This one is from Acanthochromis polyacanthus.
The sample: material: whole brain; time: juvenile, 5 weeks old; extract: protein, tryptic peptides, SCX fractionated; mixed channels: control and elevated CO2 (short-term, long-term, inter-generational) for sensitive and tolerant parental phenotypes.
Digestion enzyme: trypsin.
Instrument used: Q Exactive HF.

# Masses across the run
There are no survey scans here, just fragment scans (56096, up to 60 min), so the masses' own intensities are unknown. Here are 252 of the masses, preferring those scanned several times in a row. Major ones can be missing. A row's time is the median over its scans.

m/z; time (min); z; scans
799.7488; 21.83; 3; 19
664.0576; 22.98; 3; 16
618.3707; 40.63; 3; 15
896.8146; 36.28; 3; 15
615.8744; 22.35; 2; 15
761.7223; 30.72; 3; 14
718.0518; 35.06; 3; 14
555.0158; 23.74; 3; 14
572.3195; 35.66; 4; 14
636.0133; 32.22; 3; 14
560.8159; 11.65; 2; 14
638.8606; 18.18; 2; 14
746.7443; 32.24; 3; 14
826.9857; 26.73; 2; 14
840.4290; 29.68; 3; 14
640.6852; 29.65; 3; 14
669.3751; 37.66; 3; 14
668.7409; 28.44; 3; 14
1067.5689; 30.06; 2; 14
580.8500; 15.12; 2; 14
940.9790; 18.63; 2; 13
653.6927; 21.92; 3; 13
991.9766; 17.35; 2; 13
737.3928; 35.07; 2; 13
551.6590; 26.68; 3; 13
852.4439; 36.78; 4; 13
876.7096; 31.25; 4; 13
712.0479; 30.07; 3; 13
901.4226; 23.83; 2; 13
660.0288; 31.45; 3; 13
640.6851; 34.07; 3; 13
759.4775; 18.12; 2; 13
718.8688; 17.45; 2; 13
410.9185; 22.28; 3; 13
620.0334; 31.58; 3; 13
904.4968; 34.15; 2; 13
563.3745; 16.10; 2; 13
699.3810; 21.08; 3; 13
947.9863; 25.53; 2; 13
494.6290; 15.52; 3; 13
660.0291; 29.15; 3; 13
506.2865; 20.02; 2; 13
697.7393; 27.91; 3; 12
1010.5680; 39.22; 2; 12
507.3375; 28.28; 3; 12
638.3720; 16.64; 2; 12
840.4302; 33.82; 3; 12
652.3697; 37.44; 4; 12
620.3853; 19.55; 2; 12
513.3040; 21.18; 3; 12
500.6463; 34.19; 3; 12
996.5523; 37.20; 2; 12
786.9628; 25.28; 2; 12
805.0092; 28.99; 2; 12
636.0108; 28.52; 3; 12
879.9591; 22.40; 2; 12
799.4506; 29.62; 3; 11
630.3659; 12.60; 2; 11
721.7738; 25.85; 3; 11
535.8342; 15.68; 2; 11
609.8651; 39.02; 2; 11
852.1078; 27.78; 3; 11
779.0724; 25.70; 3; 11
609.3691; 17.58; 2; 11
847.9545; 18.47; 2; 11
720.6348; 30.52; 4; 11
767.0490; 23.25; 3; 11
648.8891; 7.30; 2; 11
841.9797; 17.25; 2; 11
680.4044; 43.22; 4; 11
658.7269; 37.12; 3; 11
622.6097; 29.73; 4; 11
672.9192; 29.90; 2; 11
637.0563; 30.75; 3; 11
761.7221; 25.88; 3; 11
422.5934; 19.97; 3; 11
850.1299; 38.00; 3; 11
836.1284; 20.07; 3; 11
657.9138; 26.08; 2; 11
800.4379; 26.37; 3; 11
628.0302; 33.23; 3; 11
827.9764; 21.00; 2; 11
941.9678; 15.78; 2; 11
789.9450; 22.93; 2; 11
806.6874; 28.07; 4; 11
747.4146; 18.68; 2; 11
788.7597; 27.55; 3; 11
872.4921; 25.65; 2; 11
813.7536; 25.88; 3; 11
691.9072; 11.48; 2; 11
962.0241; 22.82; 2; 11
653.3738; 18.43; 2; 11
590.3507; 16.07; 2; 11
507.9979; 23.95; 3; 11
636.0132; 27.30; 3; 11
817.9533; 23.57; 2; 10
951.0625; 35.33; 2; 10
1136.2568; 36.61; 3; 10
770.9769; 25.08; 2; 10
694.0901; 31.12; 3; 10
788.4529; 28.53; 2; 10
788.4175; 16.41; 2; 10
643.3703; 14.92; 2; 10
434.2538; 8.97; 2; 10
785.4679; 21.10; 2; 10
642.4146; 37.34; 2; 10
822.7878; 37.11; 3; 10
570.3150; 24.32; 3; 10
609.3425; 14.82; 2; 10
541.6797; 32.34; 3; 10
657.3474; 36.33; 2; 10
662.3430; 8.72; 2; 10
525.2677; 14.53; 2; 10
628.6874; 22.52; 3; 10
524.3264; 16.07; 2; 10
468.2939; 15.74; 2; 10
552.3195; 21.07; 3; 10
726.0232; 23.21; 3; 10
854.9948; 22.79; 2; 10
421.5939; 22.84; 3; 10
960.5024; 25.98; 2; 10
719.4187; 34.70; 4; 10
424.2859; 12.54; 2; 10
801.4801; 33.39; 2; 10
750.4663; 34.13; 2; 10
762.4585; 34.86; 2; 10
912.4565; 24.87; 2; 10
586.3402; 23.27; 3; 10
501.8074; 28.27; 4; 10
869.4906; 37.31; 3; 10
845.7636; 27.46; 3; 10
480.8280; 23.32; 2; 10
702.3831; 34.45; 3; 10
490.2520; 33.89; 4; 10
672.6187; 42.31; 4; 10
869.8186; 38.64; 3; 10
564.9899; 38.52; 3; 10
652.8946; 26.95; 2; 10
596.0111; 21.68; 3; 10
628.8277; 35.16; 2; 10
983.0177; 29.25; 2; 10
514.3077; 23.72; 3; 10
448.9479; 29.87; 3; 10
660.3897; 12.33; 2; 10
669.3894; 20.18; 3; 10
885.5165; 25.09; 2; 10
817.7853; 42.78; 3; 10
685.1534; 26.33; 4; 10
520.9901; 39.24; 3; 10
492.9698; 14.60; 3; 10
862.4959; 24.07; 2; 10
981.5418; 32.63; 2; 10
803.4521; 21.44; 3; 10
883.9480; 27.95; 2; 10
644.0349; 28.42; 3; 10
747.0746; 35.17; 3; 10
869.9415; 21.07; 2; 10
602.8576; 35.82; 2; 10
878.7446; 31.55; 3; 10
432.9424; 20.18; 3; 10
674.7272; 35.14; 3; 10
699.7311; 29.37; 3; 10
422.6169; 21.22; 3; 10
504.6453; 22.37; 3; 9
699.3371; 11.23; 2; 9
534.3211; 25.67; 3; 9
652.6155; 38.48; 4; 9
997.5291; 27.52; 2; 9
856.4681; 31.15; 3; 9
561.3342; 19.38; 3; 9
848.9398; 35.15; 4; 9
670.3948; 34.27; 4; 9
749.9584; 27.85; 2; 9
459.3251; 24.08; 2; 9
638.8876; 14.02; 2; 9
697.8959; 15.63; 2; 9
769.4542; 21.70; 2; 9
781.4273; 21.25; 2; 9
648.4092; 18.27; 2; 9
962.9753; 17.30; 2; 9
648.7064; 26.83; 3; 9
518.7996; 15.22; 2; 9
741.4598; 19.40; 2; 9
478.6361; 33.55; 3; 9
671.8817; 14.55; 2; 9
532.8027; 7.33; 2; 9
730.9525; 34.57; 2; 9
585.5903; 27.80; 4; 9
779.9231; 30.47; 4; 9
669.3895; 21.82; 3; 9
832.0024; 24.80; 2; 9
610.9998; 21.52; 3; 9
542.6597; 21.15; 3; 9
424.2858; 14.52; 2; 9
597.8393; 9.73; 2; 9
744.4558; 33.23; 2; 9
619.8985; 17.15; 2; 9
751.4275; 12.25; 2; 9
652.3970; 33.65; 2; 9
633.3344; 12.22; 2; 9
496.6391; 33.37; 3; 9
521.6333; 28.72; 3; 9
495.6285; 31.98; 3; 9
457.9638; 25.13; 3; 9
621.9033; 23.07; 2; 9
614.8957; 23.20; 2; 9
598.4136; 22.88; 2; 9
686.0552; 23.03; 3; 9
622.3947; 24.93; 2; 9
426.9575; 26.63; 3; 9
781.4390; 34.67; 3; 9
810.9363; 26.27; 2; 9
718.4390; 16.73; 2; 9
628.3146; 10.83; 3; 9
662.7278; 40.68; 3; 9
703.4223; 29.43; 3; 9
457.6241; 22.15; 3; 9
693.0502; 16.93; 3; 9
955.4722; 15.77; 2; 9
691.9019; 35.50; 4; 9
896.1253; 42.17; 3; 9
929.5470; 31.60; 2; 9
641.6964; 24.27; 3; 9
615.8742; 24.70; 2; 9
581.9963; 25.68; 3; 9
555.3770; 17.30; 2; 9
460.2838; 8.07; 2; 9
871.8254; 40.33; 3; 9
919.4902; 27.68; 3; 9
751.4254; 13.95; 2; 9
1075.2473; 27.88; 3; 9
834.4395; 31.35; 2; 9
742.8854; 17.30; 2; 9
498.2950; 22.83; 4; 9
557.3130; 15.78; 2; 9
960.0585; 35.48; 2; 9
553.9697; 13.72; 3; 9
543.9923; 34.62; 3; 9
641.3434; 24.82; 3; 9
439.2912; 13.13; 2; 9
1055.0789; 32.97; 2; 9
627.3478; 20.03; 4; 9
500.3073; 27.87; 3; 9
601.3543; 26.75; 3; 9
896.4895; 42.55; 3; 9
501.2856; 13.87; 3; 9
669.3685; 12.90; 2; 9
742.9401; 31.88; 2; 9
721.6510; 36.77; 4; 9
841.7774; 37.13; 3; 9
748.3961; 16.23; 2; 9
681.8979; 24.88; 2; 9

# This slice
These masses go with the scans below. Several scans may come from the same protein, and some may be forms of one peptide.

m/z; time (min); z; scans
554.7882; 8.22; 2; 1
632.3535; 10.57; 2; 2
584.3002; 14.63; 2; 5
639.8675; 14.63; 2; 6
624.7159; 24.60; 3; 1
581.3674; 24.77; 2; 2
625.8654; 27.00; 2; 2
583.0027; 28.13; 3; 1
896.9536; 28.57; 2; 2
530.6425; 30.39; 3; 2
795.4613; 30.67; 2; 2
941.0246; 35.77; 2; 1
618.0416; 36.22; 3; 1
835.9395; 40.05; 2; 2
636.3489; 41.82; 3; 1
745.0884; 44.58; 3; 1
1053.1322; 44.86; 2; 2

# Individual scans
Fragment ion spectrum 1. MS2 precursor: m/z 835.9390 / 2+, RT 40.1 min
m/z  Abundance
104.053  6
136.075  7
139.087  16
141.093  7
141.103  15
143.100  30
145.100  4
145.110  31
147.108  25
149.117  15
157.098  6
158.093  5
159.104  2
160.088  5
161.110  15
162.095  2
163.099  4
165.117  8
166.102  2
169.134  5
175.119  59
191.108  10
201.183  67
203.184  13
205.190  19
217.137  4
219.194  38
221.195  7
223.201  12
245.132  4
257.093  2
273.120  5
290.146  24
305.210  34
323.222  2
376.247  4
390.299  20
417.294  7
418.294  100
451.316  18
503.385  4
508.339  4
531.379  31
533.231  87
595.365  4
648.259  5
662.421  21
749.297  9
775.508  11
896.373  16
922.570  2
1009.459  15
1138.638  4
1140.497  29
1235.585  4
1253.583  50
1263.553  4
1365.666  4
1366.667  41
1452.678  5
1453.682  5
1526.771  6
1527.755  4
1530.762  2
Plausible peptides:
- [iTRAQ8plex]-IIMLFTDGGEDR [almost certain, 99%]
Interpreted peaks:
imm. M	104.05
y(1)-17	158.09
y(1)	175.12
internal IM-28	217.14
internal IM	245.13
y(2)-17	273.12
y(2)	290.15
whole tag	305.21
a(1)	390.30
b(1)	418.29
a(2)	503.39
b(2)	531.38
y(5)	533.23
y(6)	648.26
b(3)	662.42
y(7)	749.30
b(4)	775.51
y(8)	896.37
b(5)	922.57
y(9)	1009.46
b(7)	1138.64
y(10)	1140.50
y(11)-18	1235.59
y(11)	1253.58

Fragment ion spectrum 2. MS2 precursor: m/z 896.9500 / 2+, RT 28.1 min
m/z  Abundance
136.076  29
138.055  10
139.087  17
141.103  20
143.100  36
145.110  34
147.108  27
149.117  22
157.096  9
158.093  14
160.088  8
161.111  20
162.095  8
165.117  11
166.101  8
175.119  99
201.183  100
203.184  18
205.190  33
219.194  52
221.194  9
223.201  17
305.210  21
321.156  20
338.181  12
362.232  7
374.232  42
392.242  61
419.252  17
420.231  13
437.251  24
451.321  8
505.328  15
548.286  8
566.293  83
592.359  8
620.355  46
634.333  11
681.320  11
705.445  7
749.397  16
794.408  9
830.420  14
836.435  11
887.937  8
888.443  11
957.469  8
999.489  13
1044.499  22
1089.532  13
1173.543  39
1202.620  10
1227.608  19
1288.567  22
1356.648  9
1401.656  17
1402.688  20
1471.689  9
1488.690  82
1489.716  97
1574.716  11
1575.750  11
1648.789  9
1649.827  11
Plausible peptides:
- [iTRAQ8plex]-SIDESYIDEVYR [almost certain, 99%]
Interpreted peaks:
imm. Y	136.08
y(1)-17	158.09
y(1)	175.12
whole tag	305.21
y(2)-17	321.16
y(2)	338.18
b(1)	392.24
y(3)	437.25
b(2)	505.33
y(4)-18	548.29
y(4)	566.29
a(3)	592.36
b(3)	620.36
y(5)	681.32
b(4)	749.40
y(6)	794.41
b(5)	836.44
precursor-18(2+)	887.94
precursor-17(2+)	888.44
y(7)	957.47
b(6)	999.49
y(8)	1044.50
y(9)	1173.54
b(8)	1227.61
y(10)	1288.57
b(9)	1356.65
y(11)	1401.66

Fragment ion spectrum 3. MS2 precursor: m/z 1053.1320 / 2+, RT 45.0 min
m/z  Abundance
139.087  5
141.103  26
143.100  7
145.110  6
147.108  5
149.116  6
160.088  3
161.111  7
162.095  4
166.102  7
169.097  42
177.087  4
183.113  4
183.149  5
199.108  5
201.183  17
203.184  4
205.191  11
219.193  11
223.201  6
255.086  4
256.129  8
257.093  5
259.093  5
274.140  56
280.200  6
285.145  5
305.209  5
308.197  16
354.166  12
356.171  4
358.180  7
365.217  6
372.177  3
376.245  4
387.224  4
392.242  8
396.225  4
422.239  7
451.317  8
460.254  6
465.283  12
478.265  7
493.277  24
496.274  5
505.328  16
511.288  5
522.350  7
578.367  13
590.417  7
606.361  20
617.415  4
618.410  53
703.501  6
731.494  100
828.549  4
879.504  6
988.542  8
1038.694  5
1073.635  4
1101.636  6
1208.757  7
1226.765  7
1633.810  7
Plausible peptides:
- [iTRAQ8plex]-SLLLPPLSTPPIGGAIPAS [almost certain, 99%]
Interpreted peaks:
internal PA-28	141.10
internal PA	169.10
y(2)	177.09
internal TP	199.11
y(3)-18	256.13
y(3)	274.14
internal LPP	308.20
internal PPIG	365.22
y(4)	387.22
b(1)	392.24
internal PIGGA	396.23
internal PPIGG	422.24
internal PPIGGA	493.28
internal PPLST	496.27
b(2)	505.33
a(3)	590.42
b(3)	618.41
a(4)	703.50
b(4)	731.49
b(5)	828.55
b(7)	1038.69
b(9)-18	1208.76
b(9)	1226.77

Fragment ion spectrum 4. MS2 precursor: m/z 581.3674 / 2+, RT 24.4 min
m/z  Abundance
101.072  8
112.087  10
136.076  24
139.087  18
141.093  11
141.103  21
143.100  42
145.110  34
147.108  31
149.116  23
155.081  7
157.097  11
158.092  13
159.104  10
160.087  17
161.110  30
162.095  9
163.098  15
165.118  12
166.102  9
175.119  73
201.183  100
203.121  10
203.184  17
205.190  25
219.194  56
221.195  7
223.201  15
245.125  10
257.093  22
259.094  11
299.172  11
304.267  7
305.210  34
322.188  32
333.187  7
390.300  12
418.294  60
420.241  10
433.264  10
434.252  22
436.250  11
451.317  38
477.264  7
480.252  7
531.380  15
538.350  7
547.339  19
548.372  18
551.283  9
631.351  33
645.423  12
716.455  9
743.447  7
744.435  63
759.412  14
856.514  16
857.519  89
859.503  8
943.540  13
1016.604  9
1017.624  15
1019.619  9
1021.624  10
Plausible peptides:
- [iTRAQ8plex]-IIGQLASR [almost certain, 98%]
Interpreted peaks:
imm. Q	101.07
imm. R-17	112.09
y(1)-17	158.09
y(1)	175.12
y(2)-17	245.13
internal IGQ	299.17
whole tag	305.21
y(3)	333.19
a(1)	390.30
b(1)	418.29
b(2)	531.38
y(6)	631.35
b(4)	716.46
y(7)	744.44

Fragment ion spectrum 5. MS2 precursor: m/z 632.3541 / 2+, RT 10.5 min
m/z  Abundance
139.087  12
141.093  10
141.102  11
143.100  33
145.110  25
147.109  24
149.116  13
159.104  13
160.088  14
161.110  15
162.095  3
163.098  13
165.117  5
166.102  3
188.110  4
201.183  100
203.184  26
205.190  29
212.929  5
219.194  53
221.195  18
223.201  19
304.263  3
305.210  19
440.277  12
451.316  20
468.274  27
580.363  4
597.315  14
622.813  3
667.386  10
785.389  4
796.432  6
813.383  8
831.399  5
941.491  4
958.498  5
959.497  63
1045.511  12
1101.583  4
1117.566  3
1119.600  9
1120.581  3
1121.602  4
Plausible peptides: not identified

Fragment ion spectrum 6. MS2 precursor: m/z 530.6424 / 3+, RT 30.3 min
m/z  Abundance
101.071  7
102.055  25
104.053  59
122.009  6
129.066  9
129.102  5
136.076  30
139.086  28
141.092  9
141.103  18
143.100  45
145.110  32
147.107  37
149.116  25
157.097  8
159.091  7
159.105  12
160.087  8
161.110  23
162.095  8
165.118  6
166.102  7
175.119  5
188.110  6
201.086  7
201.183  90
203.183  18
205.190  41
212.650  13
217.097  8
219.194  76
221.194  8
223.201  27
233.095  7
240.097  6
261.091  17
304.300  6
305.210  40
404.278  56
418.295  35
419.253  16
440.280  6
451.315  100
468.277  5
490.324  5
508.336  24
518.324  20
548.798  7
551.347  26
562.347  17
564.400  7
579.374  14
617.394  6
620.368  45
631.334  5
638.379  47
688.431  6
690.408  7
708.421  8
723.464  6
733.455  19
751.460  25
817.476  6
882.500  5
Plausible peptides:
- [iTRAQ8plex]-VFSIMEQK[iTRAQ8plex] [almost certain, 99%]
Interpreted peaks:
imm. Q	101.07
imm. E	102.06
imm. M	104.05
whole tag	305.21
b(1)	404.28
y(1)	451.32
b(2)	551.35
y(2)-17	562.35
y(2)	579.37
b(3)-18	620.37
b(3)	638.38
y(3)-18	690.41
y(3)	708.42
a(4)	723.46
b(4)-18	733.46
b(4)	751.46
b(5)	882.50

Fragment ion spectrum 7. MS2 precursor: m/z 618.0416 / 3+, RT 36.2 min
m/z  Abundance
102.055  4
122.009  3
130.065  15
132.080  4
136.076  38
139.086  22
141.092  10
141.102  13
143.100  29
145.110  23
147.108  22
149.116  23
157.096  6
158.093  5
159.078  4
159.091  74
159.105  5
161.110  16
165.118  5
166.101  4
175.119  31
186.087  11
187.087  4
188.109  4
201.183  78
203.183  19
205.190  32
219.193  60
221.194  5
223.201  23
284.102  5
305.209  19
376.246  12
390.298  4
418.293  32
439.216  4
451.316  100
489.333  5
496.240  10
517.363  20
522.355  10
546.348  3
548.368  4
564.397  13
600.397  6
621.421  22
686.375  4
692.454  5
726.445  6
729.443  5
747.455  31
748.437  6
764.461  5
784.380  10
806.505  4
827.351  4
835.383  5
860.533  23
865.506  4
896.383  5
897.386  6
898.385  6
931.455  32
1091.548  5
Plausible peptides:
- [iTRAQ8plex]-LVTELWNAGIK[iTRAQ8plex] [almost certain, 99%]
Interpreted peaks:
imm. E	102.06
imm. W	159.09
whole tag	305.21
a(1)	390.30
b(1)	418.29
y(1)	451.32
b(2)	517.36
y(2)	564.40
b(3)-18	600.40
y(3)	621.42
y(4)	692.45
b(4)-18	729.44
b(4)	747.46
y(5)	806.51
b(5)	860.53

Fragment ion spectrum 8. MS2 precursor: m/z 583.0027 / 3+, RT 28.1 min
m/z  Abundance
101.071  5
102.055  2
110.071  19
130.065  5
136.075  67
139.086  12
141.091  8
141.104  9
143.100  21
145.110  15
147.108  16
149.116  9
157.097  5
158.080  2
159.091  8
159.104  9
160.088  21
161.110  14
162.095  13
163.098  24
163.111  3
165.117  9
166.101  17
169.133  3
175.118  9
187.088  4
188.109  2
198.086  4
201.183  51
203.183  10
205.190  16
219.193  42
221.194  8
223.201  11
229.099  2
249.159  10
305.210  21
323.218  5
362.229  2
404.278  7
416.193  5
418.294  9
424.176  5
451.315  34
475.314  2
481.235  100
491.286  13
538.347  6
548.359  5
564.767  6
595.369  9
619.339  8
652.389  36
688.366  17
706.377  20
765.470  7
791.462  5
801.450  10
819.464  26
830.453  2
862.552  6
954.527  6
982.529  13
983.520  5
Plausible peptides:
- [iTRAQ8plex]-WQSLYIGGSK[iTRAQ8plex] [almost certain, 99%]
Interpreted peaks:
imm. Q	101.07
imm. Y	136.08
imm. W	159.09
whole tag	305.21
y(1)	451.32
b(1)	491.29
y(2)	538.35
y(3)	595.37
b(2)	619.34
y(4)	652.39
b(3)-18	688.37
b(3)	706.38
y(5)	765.47
a(4)	791.46
b(4)-18	801.45
b(4)	819.46
a(5)	954.53
b(5)	982.53

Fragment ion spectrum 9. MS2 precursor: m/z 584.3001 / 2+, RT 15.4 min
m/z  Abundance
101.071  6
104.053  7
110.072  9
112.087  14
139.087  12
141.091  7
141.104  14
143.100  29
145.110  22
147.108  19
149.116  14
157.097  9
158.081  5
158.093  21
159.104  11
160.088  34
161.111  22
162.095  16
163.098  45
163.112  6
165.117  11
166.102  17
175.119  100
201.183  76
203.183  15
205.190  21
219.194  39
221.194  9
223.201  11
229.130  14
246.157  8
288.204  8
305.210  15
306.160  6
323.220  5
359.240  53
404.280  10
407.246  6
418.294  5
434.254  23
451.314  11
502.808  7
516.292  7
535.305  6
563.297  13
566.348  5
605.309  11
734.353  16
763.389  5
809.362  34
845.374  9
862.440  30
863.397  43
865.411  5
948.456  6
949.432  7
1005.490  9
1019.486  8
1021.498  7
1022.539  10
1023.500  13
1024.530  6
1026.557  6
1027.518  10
Plausible peptides:
- [iTRAQ8plex]-EEMDIAR [almost certain, 99%]
Interpreted peaks:
imm. M	104.05
imm. R-17	112.09
y(1)-17	158.09
y(1)	175.12
y(2)-17	229.13
y(2)	246.16
y(3)	359.24
b(1)	434.25
a(2)	535.31
b(2)	563.30
y(5)	605.31
y(6)	734.35
b(4)	809.36

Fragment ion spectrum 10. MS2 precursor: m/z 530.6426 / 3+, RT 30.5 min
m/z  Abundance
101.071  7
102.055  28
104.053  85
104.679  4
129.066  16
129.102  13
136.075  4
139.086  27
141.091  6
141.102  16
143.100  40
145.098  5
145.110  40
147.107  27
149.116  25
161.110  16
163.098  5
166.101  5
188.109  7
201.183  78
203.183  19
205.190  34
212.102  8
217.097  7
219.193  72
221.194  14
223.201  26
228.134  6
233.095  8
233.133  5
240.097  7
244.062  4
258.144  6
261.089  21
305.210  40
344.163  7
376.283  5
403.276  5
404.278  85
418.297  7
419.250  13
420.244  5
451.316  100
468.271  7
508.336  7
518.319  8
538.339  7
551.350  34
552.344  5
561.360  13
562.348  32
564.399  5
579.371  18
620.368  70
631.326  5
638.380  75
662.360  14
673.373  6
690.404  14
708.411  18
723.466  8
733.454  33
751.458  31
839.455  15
Same precursor as scan 6 and at about the same time. Recurring here: scan 6's b(1), b(2), b(3), b(4), y(1), y(2) and y(3).
Plausible peptides:
- [iTRAQ8plex]-VFSIMEQK[iTRAQ8plex] [almost certain, 99%]
Interpreted peaks:
imm. Q	101.07
imm. E	102.06
imm. M	104.05
internal ME-28	233.10
internal ME	261.09
whole tag	305.21
a(1)	376.28
b(1)	404.28
y(1)	451.32
b(2)	551.35
y(2)-18	561.36
y(2)-17	562.35
y(2)	579.37
b(3)-18	620.37
b(3)	638.38
y(3)-18	690.40
y(3)	708.41
a(4)	723.47
b(4)-18	733.45
b(4)	751.46
y(4)	839.46

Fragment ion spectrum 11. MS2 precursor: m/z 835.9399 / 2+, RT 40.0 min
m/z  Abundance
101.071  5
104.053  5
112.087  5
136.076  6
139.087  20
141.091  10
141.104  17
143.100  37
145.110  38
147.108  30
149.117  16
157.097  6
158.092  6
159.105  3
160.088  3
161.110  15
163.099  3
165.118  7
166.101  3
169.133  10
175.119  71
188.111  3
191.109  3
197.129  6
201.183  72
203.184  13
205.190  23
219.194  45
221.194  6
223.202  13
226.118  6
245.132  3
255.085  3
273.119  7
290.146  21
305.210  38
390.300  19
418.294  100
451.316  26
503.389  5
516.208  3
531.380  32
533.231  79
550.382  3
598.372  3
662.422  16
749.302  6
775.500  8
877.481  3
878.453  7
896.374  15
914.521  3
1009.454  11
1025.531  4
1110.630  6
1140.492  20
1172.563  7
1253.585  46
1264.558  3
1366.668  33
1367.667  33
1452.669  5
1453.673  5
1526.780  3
The same precursor as scan 1 and at about the same time. Shared peaks include that scan's y(1), y(2), y(5), y(7), y(8), y(9), y(10) and y(11).
Plausible peptides:
- [iTRAQ8plex]-IIMLFTDGGEDR [almost certain, 99%]
Interpreted peaks:
imm. M	104.05
imm. R-17	112.09
y(1)-17	158.09
y(1)	175.12
internal IM	245.13
y(2)-17	273.12
y(2)	290.15
whole tag	305.21
a(1)	390.30
b(1)	418.29
a(2)	503.39
y(5)-17	516.21
b(2)	531.38
y(5)	533.23
b(3)	662.42
y(7)	749.30
b(4)	775.50
y(8)	896.37
y(9)	1009.45
y(10)	1140.49
y(11)	1253.59

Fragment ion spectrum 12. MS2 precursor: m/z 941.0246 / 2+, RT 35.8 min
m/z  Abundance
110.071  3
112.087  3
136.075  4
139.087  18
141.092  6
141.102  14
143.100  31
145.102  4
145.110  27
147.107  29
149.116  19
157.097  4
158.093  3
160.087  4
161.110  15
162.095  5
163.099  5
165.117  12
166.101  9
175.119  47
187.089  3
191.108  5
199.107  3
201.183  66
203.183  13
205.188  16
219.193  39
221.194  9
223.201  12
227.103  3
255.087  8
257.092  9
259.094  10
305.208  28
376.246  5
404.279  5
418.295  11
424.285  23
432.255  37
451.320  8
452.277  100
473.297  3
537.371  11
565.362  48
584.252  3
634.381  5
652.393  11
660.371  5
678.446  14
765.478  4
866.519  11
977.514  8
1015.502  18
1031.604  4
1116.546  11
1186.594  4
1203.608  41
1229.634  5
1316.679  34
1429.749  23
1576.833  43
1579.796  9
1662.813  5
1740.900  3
Plausible peptides:
- [iTRAQ8plex]-FISITPEELDSVAR [highly likely, 90%]
Interpreted peaks:
imm. R-17	112.09
y(1)-17	158.09
y(1)	175.12
a(1)	424.29
y(4)	432.26
b(1)	452.28
a(2)	537.37
b(2)	565.36
internal PEELD	584.25
b(3)-18	634.38
b(3)	652.39
y(6)	660.37
b(4)	765.48
b(5)	866.52
y(9)	1015.50
y(10)	1116.55
y(11)	1229.63
y(12)	1316.68
y(13)	1429.75

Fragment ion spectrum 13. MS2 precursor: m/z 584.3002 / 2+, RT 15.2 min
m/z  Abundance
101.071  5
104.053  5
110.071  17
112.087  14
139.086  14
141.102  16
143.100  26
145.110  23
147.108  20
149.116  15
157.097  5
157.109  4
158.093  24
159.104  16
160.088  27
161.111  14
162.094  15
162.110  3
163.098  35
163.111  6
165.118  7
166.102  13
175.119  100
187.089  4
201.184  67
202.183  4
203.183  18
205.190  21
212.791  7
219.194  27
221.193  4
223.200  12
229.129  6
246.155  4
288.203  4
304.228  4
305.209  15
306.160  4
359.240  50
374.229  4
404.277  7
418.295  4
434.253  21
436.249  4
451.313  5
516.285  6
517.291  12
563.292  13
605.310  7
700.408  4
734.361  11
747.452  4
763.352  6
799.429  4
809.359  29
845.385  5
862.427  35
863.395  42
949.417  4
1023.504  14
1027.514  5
The same precursor as scan 9 and at about the same time. The peaks in common include scan 9's b(1), b(2), b(4), y(1), y(2), y(3), y(5) and y(6).
Plausible peptides:
- [iTRAQ8plex]-EEMDIAR [highly likely, 95%]
Interpreted peaks:
imm. M	104.05
imm. R-17	112.09
y(1)-18	157.11
y(1)-17	158.09
y(1)	175.12
y(2)-17	229.13
y(2)	246.16
whole tag	305.21
y(3)	359.24
b(1)	434.25
b(2)	563.29
y(5)	605.31
y(6)	734.36
b(4)	809.36

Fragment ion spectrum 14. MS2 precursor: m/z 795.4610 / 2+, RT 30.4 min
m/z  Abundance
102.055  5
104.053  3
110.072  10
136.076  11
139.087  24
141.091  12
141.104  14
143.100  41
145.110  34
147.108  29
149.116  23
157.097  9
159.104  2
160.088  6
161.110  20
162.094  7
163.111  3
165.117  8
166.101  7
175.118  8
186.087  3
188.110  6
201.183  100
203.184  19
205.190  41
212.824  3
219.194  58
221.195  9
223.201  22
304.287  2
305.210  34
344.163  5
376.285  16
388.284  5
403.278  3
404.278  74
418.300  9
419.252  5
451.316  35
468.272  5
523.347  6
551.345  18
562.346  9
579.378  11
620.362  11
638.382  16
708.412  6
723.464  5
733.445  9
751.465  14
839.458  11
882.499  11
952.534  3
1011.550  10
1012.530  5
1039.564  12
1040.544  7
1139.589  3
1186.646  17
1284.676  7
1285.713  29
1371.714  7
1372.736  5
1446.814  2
The same neutral mass as scan 10, in a different charge state and at about the same time. The peaks in common include scan 10's b(1), b(2), b(3), b(4), y(1), y(2), y(3) and y(4).
Plausible peptides:
- [iTRAQ8plex]-VFSIMEQK[iTRAQ8plex] [almost certain, 99%]
Interpreted peaks:
imm. E	102.06
imm. M	104.05
whole tag	305.21
a(1)	376.29
b(1)	404.28
y(1)	451.32
a(2)	523.35
b(2)	551.35
y(2)-17	562.35
y(2)	579.38
b(3)-18	620.36
b(3)	638.38
y(3)	708.41
a(4)	723.46
b(4)-18	733.45
b(4)	751.47
y(4)	839.46
b(5)	882.50
y(5)	952.53
b(6)	1011.55
y(6)	1039.56
b(7)	1139.59
y(7)	1186.65

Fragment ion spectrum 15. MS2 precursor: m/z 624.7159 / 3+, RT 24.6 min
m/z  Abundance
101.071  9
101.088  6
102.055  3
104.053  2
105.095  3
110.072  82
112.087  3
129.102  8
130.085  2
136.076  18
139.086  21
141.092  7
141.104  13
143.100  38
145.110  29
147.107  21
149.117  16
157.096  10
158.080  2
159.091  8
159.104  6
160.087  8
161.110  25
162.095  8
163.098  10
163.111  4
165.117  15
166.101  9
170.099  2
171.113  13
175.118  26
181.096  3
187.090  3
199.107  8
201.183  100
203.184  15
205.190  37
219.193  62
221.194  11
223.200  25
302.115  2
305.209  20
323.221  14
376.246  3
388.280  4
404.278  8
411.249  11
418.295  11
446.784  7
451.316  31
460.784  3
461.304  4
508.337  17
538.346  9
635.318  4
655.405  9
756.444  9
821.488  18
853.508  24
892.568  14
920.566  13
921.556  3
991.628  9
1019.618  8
Plausible peptides:
- [iTRAQ8plex]-RFVNVVPTFGK[iTRAQ8plex] [almost certain, 99%]
Interpreted peaks:
imm. R-17	112.09
whole tag	305.21
b(4)(2+)	411.25
y(1)	451.32
b(5)(2+)	460.78
b(1)	461.30
y(2)	508.34
y(3)	655.41
y(4)	756.44
b(4)	821.49
y(5)	853.51
a(5)	892.57
b(5)	920.57
a(6)	991.63
b(6)	1019.62

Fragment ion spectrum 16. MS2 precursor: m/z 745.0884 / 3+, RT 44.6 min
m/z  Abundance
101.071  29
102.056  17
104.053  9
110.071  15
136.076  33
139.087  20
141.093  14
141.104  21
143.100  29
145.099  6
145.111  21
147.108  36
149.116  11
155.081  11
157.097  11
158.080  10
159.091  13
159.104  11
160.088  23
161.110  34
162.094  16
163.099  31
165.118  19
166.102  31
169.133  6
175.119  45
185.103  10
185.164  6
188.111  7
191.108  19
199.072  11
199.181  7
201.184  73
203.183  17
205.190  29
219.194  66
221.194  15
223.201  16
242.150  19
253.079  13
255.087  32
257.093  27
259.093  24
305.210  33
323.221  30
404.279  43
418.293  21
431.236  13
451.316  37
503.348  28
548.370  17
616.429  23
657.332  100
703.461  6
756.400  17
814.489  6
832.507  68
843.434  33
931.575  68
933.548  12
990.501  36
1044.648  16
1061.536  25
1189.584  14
Plausible peptides:
- [iTRAQ8plex]-VVLSEVIQAFSVPENAAR [almost certain, 99%]
Interpreted peaks:
imm. Q	101.07
imm. E	102.06
y(1)	175.12
whole tag	305.21
b(1)	404.28
y(4)	431.24
b(2)	503.35
b(3)	616.43
y(6)	657.33
b(4)	703.46
y(7)	756.40
b(5)-18	814.49
b(5)	832.51
y(8)	843.43
b(6)	931.58
y(9)	990.50
b(7)	1044.65
y(10)	1061.54
y(11)	1189.58

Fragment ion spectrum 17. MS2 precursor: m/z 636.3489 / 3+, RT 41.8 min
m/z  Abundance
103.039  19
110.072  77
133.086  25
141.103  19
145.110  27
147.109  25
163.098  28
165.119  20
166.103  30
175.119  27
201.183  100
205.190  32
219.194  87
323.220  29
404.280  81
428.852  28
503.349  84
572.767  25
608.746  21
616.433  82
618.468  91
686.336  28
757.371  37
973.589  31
Plausible peptides:
- [iTRAQ8plex]-VVLLEDLASHFGM[Oxidation]R [highly likely, 90%]
Interpreted peaks:
imm. H	110.07
y(1)	175.12
b(1)	404.28
b(2)	503.35
b(3)	616.43
y(6)-64	686.34
y(7)-64	757.37
b(6)	973.59

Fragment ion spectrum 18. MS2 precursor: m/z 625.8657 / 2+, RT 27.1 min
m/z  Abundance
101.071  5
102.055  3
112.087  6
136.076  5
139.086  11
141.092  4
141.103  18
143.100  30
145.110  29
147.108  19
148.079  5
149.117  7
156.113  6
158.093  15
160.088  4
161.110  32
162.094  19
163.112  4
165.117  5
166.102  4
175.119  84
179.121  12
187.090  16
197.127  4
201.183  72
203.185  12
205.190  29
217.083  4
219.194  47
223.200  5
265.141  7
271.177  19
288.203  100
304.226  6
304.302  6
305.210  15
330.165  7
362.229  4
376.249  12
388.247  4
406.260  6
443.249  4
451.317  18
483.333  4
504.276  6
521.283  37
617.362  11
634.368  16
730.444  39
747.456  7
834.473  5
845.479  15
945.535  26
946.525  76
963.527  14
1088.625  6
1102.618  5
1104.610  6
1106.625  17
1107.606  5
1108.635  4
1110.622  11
Plausible peptides:
- [iTRAQ8plex]-TDLISEIR [highly likely, 95%]
Interpreted peaks:
imm. E	102.06
imm. R-17	112.09
y(1)-17	158.09
y(1)	175.12
y(2)-17	271.18
y(2)	288.20
whole tag	305.21
internal ISE	330.17
b(1)	406.26
internal LISE	443.25
y(4)	504.28
b(2)	521.28
y(5)	617.36
b(3)	634.37
y(6)	730.44
b(4)	747.46
y(7)	845.48
b(6)	963.53

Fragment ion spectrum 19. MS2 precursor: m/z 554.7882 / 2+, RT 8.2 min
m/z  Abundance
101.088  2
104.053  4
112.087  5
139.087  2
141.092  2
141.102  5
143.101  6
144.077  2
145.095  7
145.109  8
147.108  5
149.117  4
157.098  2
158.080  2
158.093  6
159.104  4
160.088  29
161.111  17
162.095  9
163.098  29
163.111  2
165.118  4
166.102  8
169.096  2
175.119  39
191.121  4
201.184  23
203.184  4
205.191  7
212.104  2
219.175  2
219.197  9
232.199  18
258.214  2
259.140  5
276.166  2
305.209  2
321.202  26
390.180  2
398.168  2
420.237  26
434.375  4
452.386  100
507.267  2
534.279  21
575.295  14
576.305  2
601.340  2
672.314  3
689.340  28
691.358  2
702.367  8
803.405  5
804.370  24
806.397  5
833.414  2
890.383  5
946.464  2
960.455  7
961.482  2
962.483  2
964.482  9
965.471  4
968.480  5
Plausible peptides:
- [iTRAQ8plex]-DNPAMTR [highly likely, 95%]
Interpreted peaks:
imm. M	104.05
imm. R-17	112.09
y(1)-17	158.09
y(1)	175.12
y(2)-17	259.14
y(2)	276.17
whole tag	305.21
y(3)-17	390.18
b(1)	420.24
b(2)	534.28
y(5)	575.30
y(6)-17	672.31
y(6)	689.34
b(4)	702.37
b(5)	833.41

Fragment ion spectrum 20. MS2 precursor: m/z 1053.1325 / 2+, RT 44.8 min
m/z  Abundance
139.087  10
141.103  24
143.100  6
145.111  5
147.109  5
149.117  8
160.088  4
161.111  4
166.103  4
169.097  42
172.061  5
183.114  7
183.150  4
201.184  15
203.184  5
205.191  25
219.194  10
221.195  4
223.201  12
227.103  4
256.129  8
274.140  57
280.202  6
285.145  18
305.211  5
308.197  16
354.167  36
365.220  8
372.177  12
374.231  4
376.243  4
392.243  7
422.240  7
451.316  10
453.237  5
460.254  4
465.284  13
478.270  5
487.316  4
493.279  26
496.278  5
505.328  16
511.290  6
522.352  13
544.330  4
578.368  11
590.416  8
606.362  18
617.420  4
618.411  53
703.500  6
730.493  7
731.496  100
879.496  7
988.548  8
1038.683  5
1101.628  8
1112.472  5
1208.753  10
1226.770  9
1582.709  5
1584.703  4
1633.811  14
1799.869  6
Same precursor as scan 3 and at about the same time. The peaks in common include that scan's b(1), b(2), b(3), b(4), b(7), b(9) and y(3).
Plausible peptides:
- [iTRAQ8plex]-SLLLPPLSTPPIGGAIPAS [highly likely, 90%]
Interpreted peaks:
y(3)-18	256.13
y(3)	274.14
whole tag	305.21
internal LPP	308.20
internal PPIG	365.22
b(1)	392.24
internal PPIGG	422.24
b(2)-18	487.32
internal PPIGGA	493.28
internal PPLST	496.28
b(2)	505.33
a(3)	590.42
b(3)	618.41
a(4)	703.50
b(4)	731.50
y(10)	879.50
b(7)	1038.68
b(9)-18	1208.75
b(9)	1226.77

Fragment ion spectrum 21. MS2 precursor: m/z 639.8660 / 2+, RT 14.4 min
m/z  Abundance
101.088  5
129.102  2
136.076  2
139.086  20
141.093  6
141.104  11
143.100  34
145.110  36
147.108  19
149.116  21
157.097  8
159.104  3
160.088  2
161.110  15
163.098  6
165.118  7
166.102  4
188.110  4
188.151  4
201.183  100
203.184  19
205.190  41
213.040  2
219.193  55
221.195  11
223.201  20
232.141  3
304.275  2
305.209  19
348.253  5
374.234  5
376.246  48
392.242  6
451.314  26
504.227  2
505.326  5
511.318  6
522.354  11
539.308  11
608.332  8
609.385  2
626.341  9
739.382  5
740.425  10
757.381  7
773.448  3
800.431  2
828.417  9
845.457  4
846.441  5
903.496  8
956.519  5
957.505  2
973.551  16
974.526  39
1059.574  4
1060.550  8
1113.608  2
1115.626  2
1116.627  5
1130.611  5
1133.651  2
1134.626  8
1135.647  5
Plausible peptides: unidentified

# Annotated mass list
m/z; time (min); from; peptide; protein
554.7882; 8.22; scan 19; [iTRAQ8plex]-DNPAMTR; histidine--tRNA ligase (A0A3Q1FTJ6)
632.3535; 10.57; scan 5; unlabelled; -
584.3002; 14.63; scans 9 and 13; [iTRAQ8plex]-EEMDIAR; histidine--tRNA ligase (A0A3Q1FTJ6)
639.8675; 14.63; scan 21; unlabelled; -
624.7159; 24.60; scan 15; [iTRAQ8plex]-RFVNVVPTFGK[iTRAQ8plex]; FAU ubiquitin like and ribosomal protein S30 fusion a (A0A3Q1EMK4)
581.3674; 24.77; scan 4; [iTRAQ8plex]-IIGQLASR; Calcium channel, voltage-dependent, alpha 2/delta subunit 2b (A0A3Q1ECL1)
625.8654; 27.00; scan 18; [iTRAQ8plex]-TDLISEIR; histidine--tRNA ligase (A0A3Q1FTJ6)
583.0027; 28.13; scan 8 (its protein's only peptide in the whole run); [iTRAQ8plex]-WQSLYIGGSK[iTRAQ8plex]; Uncharacterized LOC110963008 (A0A3Q1EBI5) (rests on one peptide)
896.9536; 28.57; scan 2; [iTRAQ8plex]-SIDESYIDEVYR; Calcium channel, voltage-dependent, alpha 2/delta subunit 2b (A0A3Q1ECL1)
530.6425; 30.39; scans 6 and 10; [iTRAQ8plex]-VFSIMEQK[iTRAQ8plex]; histidine--tRNA ligase (A0A3Q1FTJ6)
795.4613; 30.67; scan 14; [iTRAQ8plex]-VFSIMEQK[iTRAQ8plex]; histidine--tRNA ligase (A0A3Q1FTJ6)
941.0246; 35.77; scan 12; [iTRAQ8plex]-FISITPEELDSVAR; DDRGK domain-containing protein 1 (A0A3Q1FQD5)
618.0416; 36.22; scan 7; [iTRAQ8plex]-LVTELWNAGIK[iTRAQ8plex]; histidine--tRNA ligase (A0A3Q1FTJ6)
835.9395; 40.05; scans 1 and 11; [iTRAQ8plex]-IIMLFTDGGEDR; Calcium channel, voltage-dependent, alpha 2/delta subunit 2b (A0A3Q1ECL1)
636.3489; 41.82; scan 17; [iTRAQ8plex]-VVLLEDLASHFGM[Oxidation]R; DDRGK domain-containing protein 1 (A0A3Q1FQD5)
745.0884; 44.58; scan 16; [iTRAQ8plex]-VVLSEVIQAFSVPENAAR; Protein C10 (A0A3Q1EQY1)
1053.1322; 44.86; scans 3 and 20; [iTRAQ8plex]-SLLLPPLSTPPIGGAIPAS; Protein C10 (A0A3Q1EQY1)

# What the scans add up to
- Scans 1, 2, 4 and 11: 3 peptides of Calcium channel, voltage-dependent, alpha 2/delta subunit 2b (A0A3Q1ECL1). These scans cover residues 355-366, 570-581 and 690-697 of its 1054 residues.
- Scans 3, 16 and 20: 2 peptides of Protein C10 (A0A3Q1EQY1). These scans cover residues 64-81 and 150-168 of its 168 residues.
- Scans 6, 7, 9, 10, 13, 14, 18 and 19: 5 peptides of histidine--tRNA ligase (A0A3Q1FTJ6). These scans cover residues 161-167, 401-408, 439-449 and 497-511 of its 517 residues.
- Scans 12 and 17: 2 peptides of DDRGK domain-containing protein 1 (A0A3Q1FQD5). These scans cover residues 211-224 and 251-264 of its 295 residues.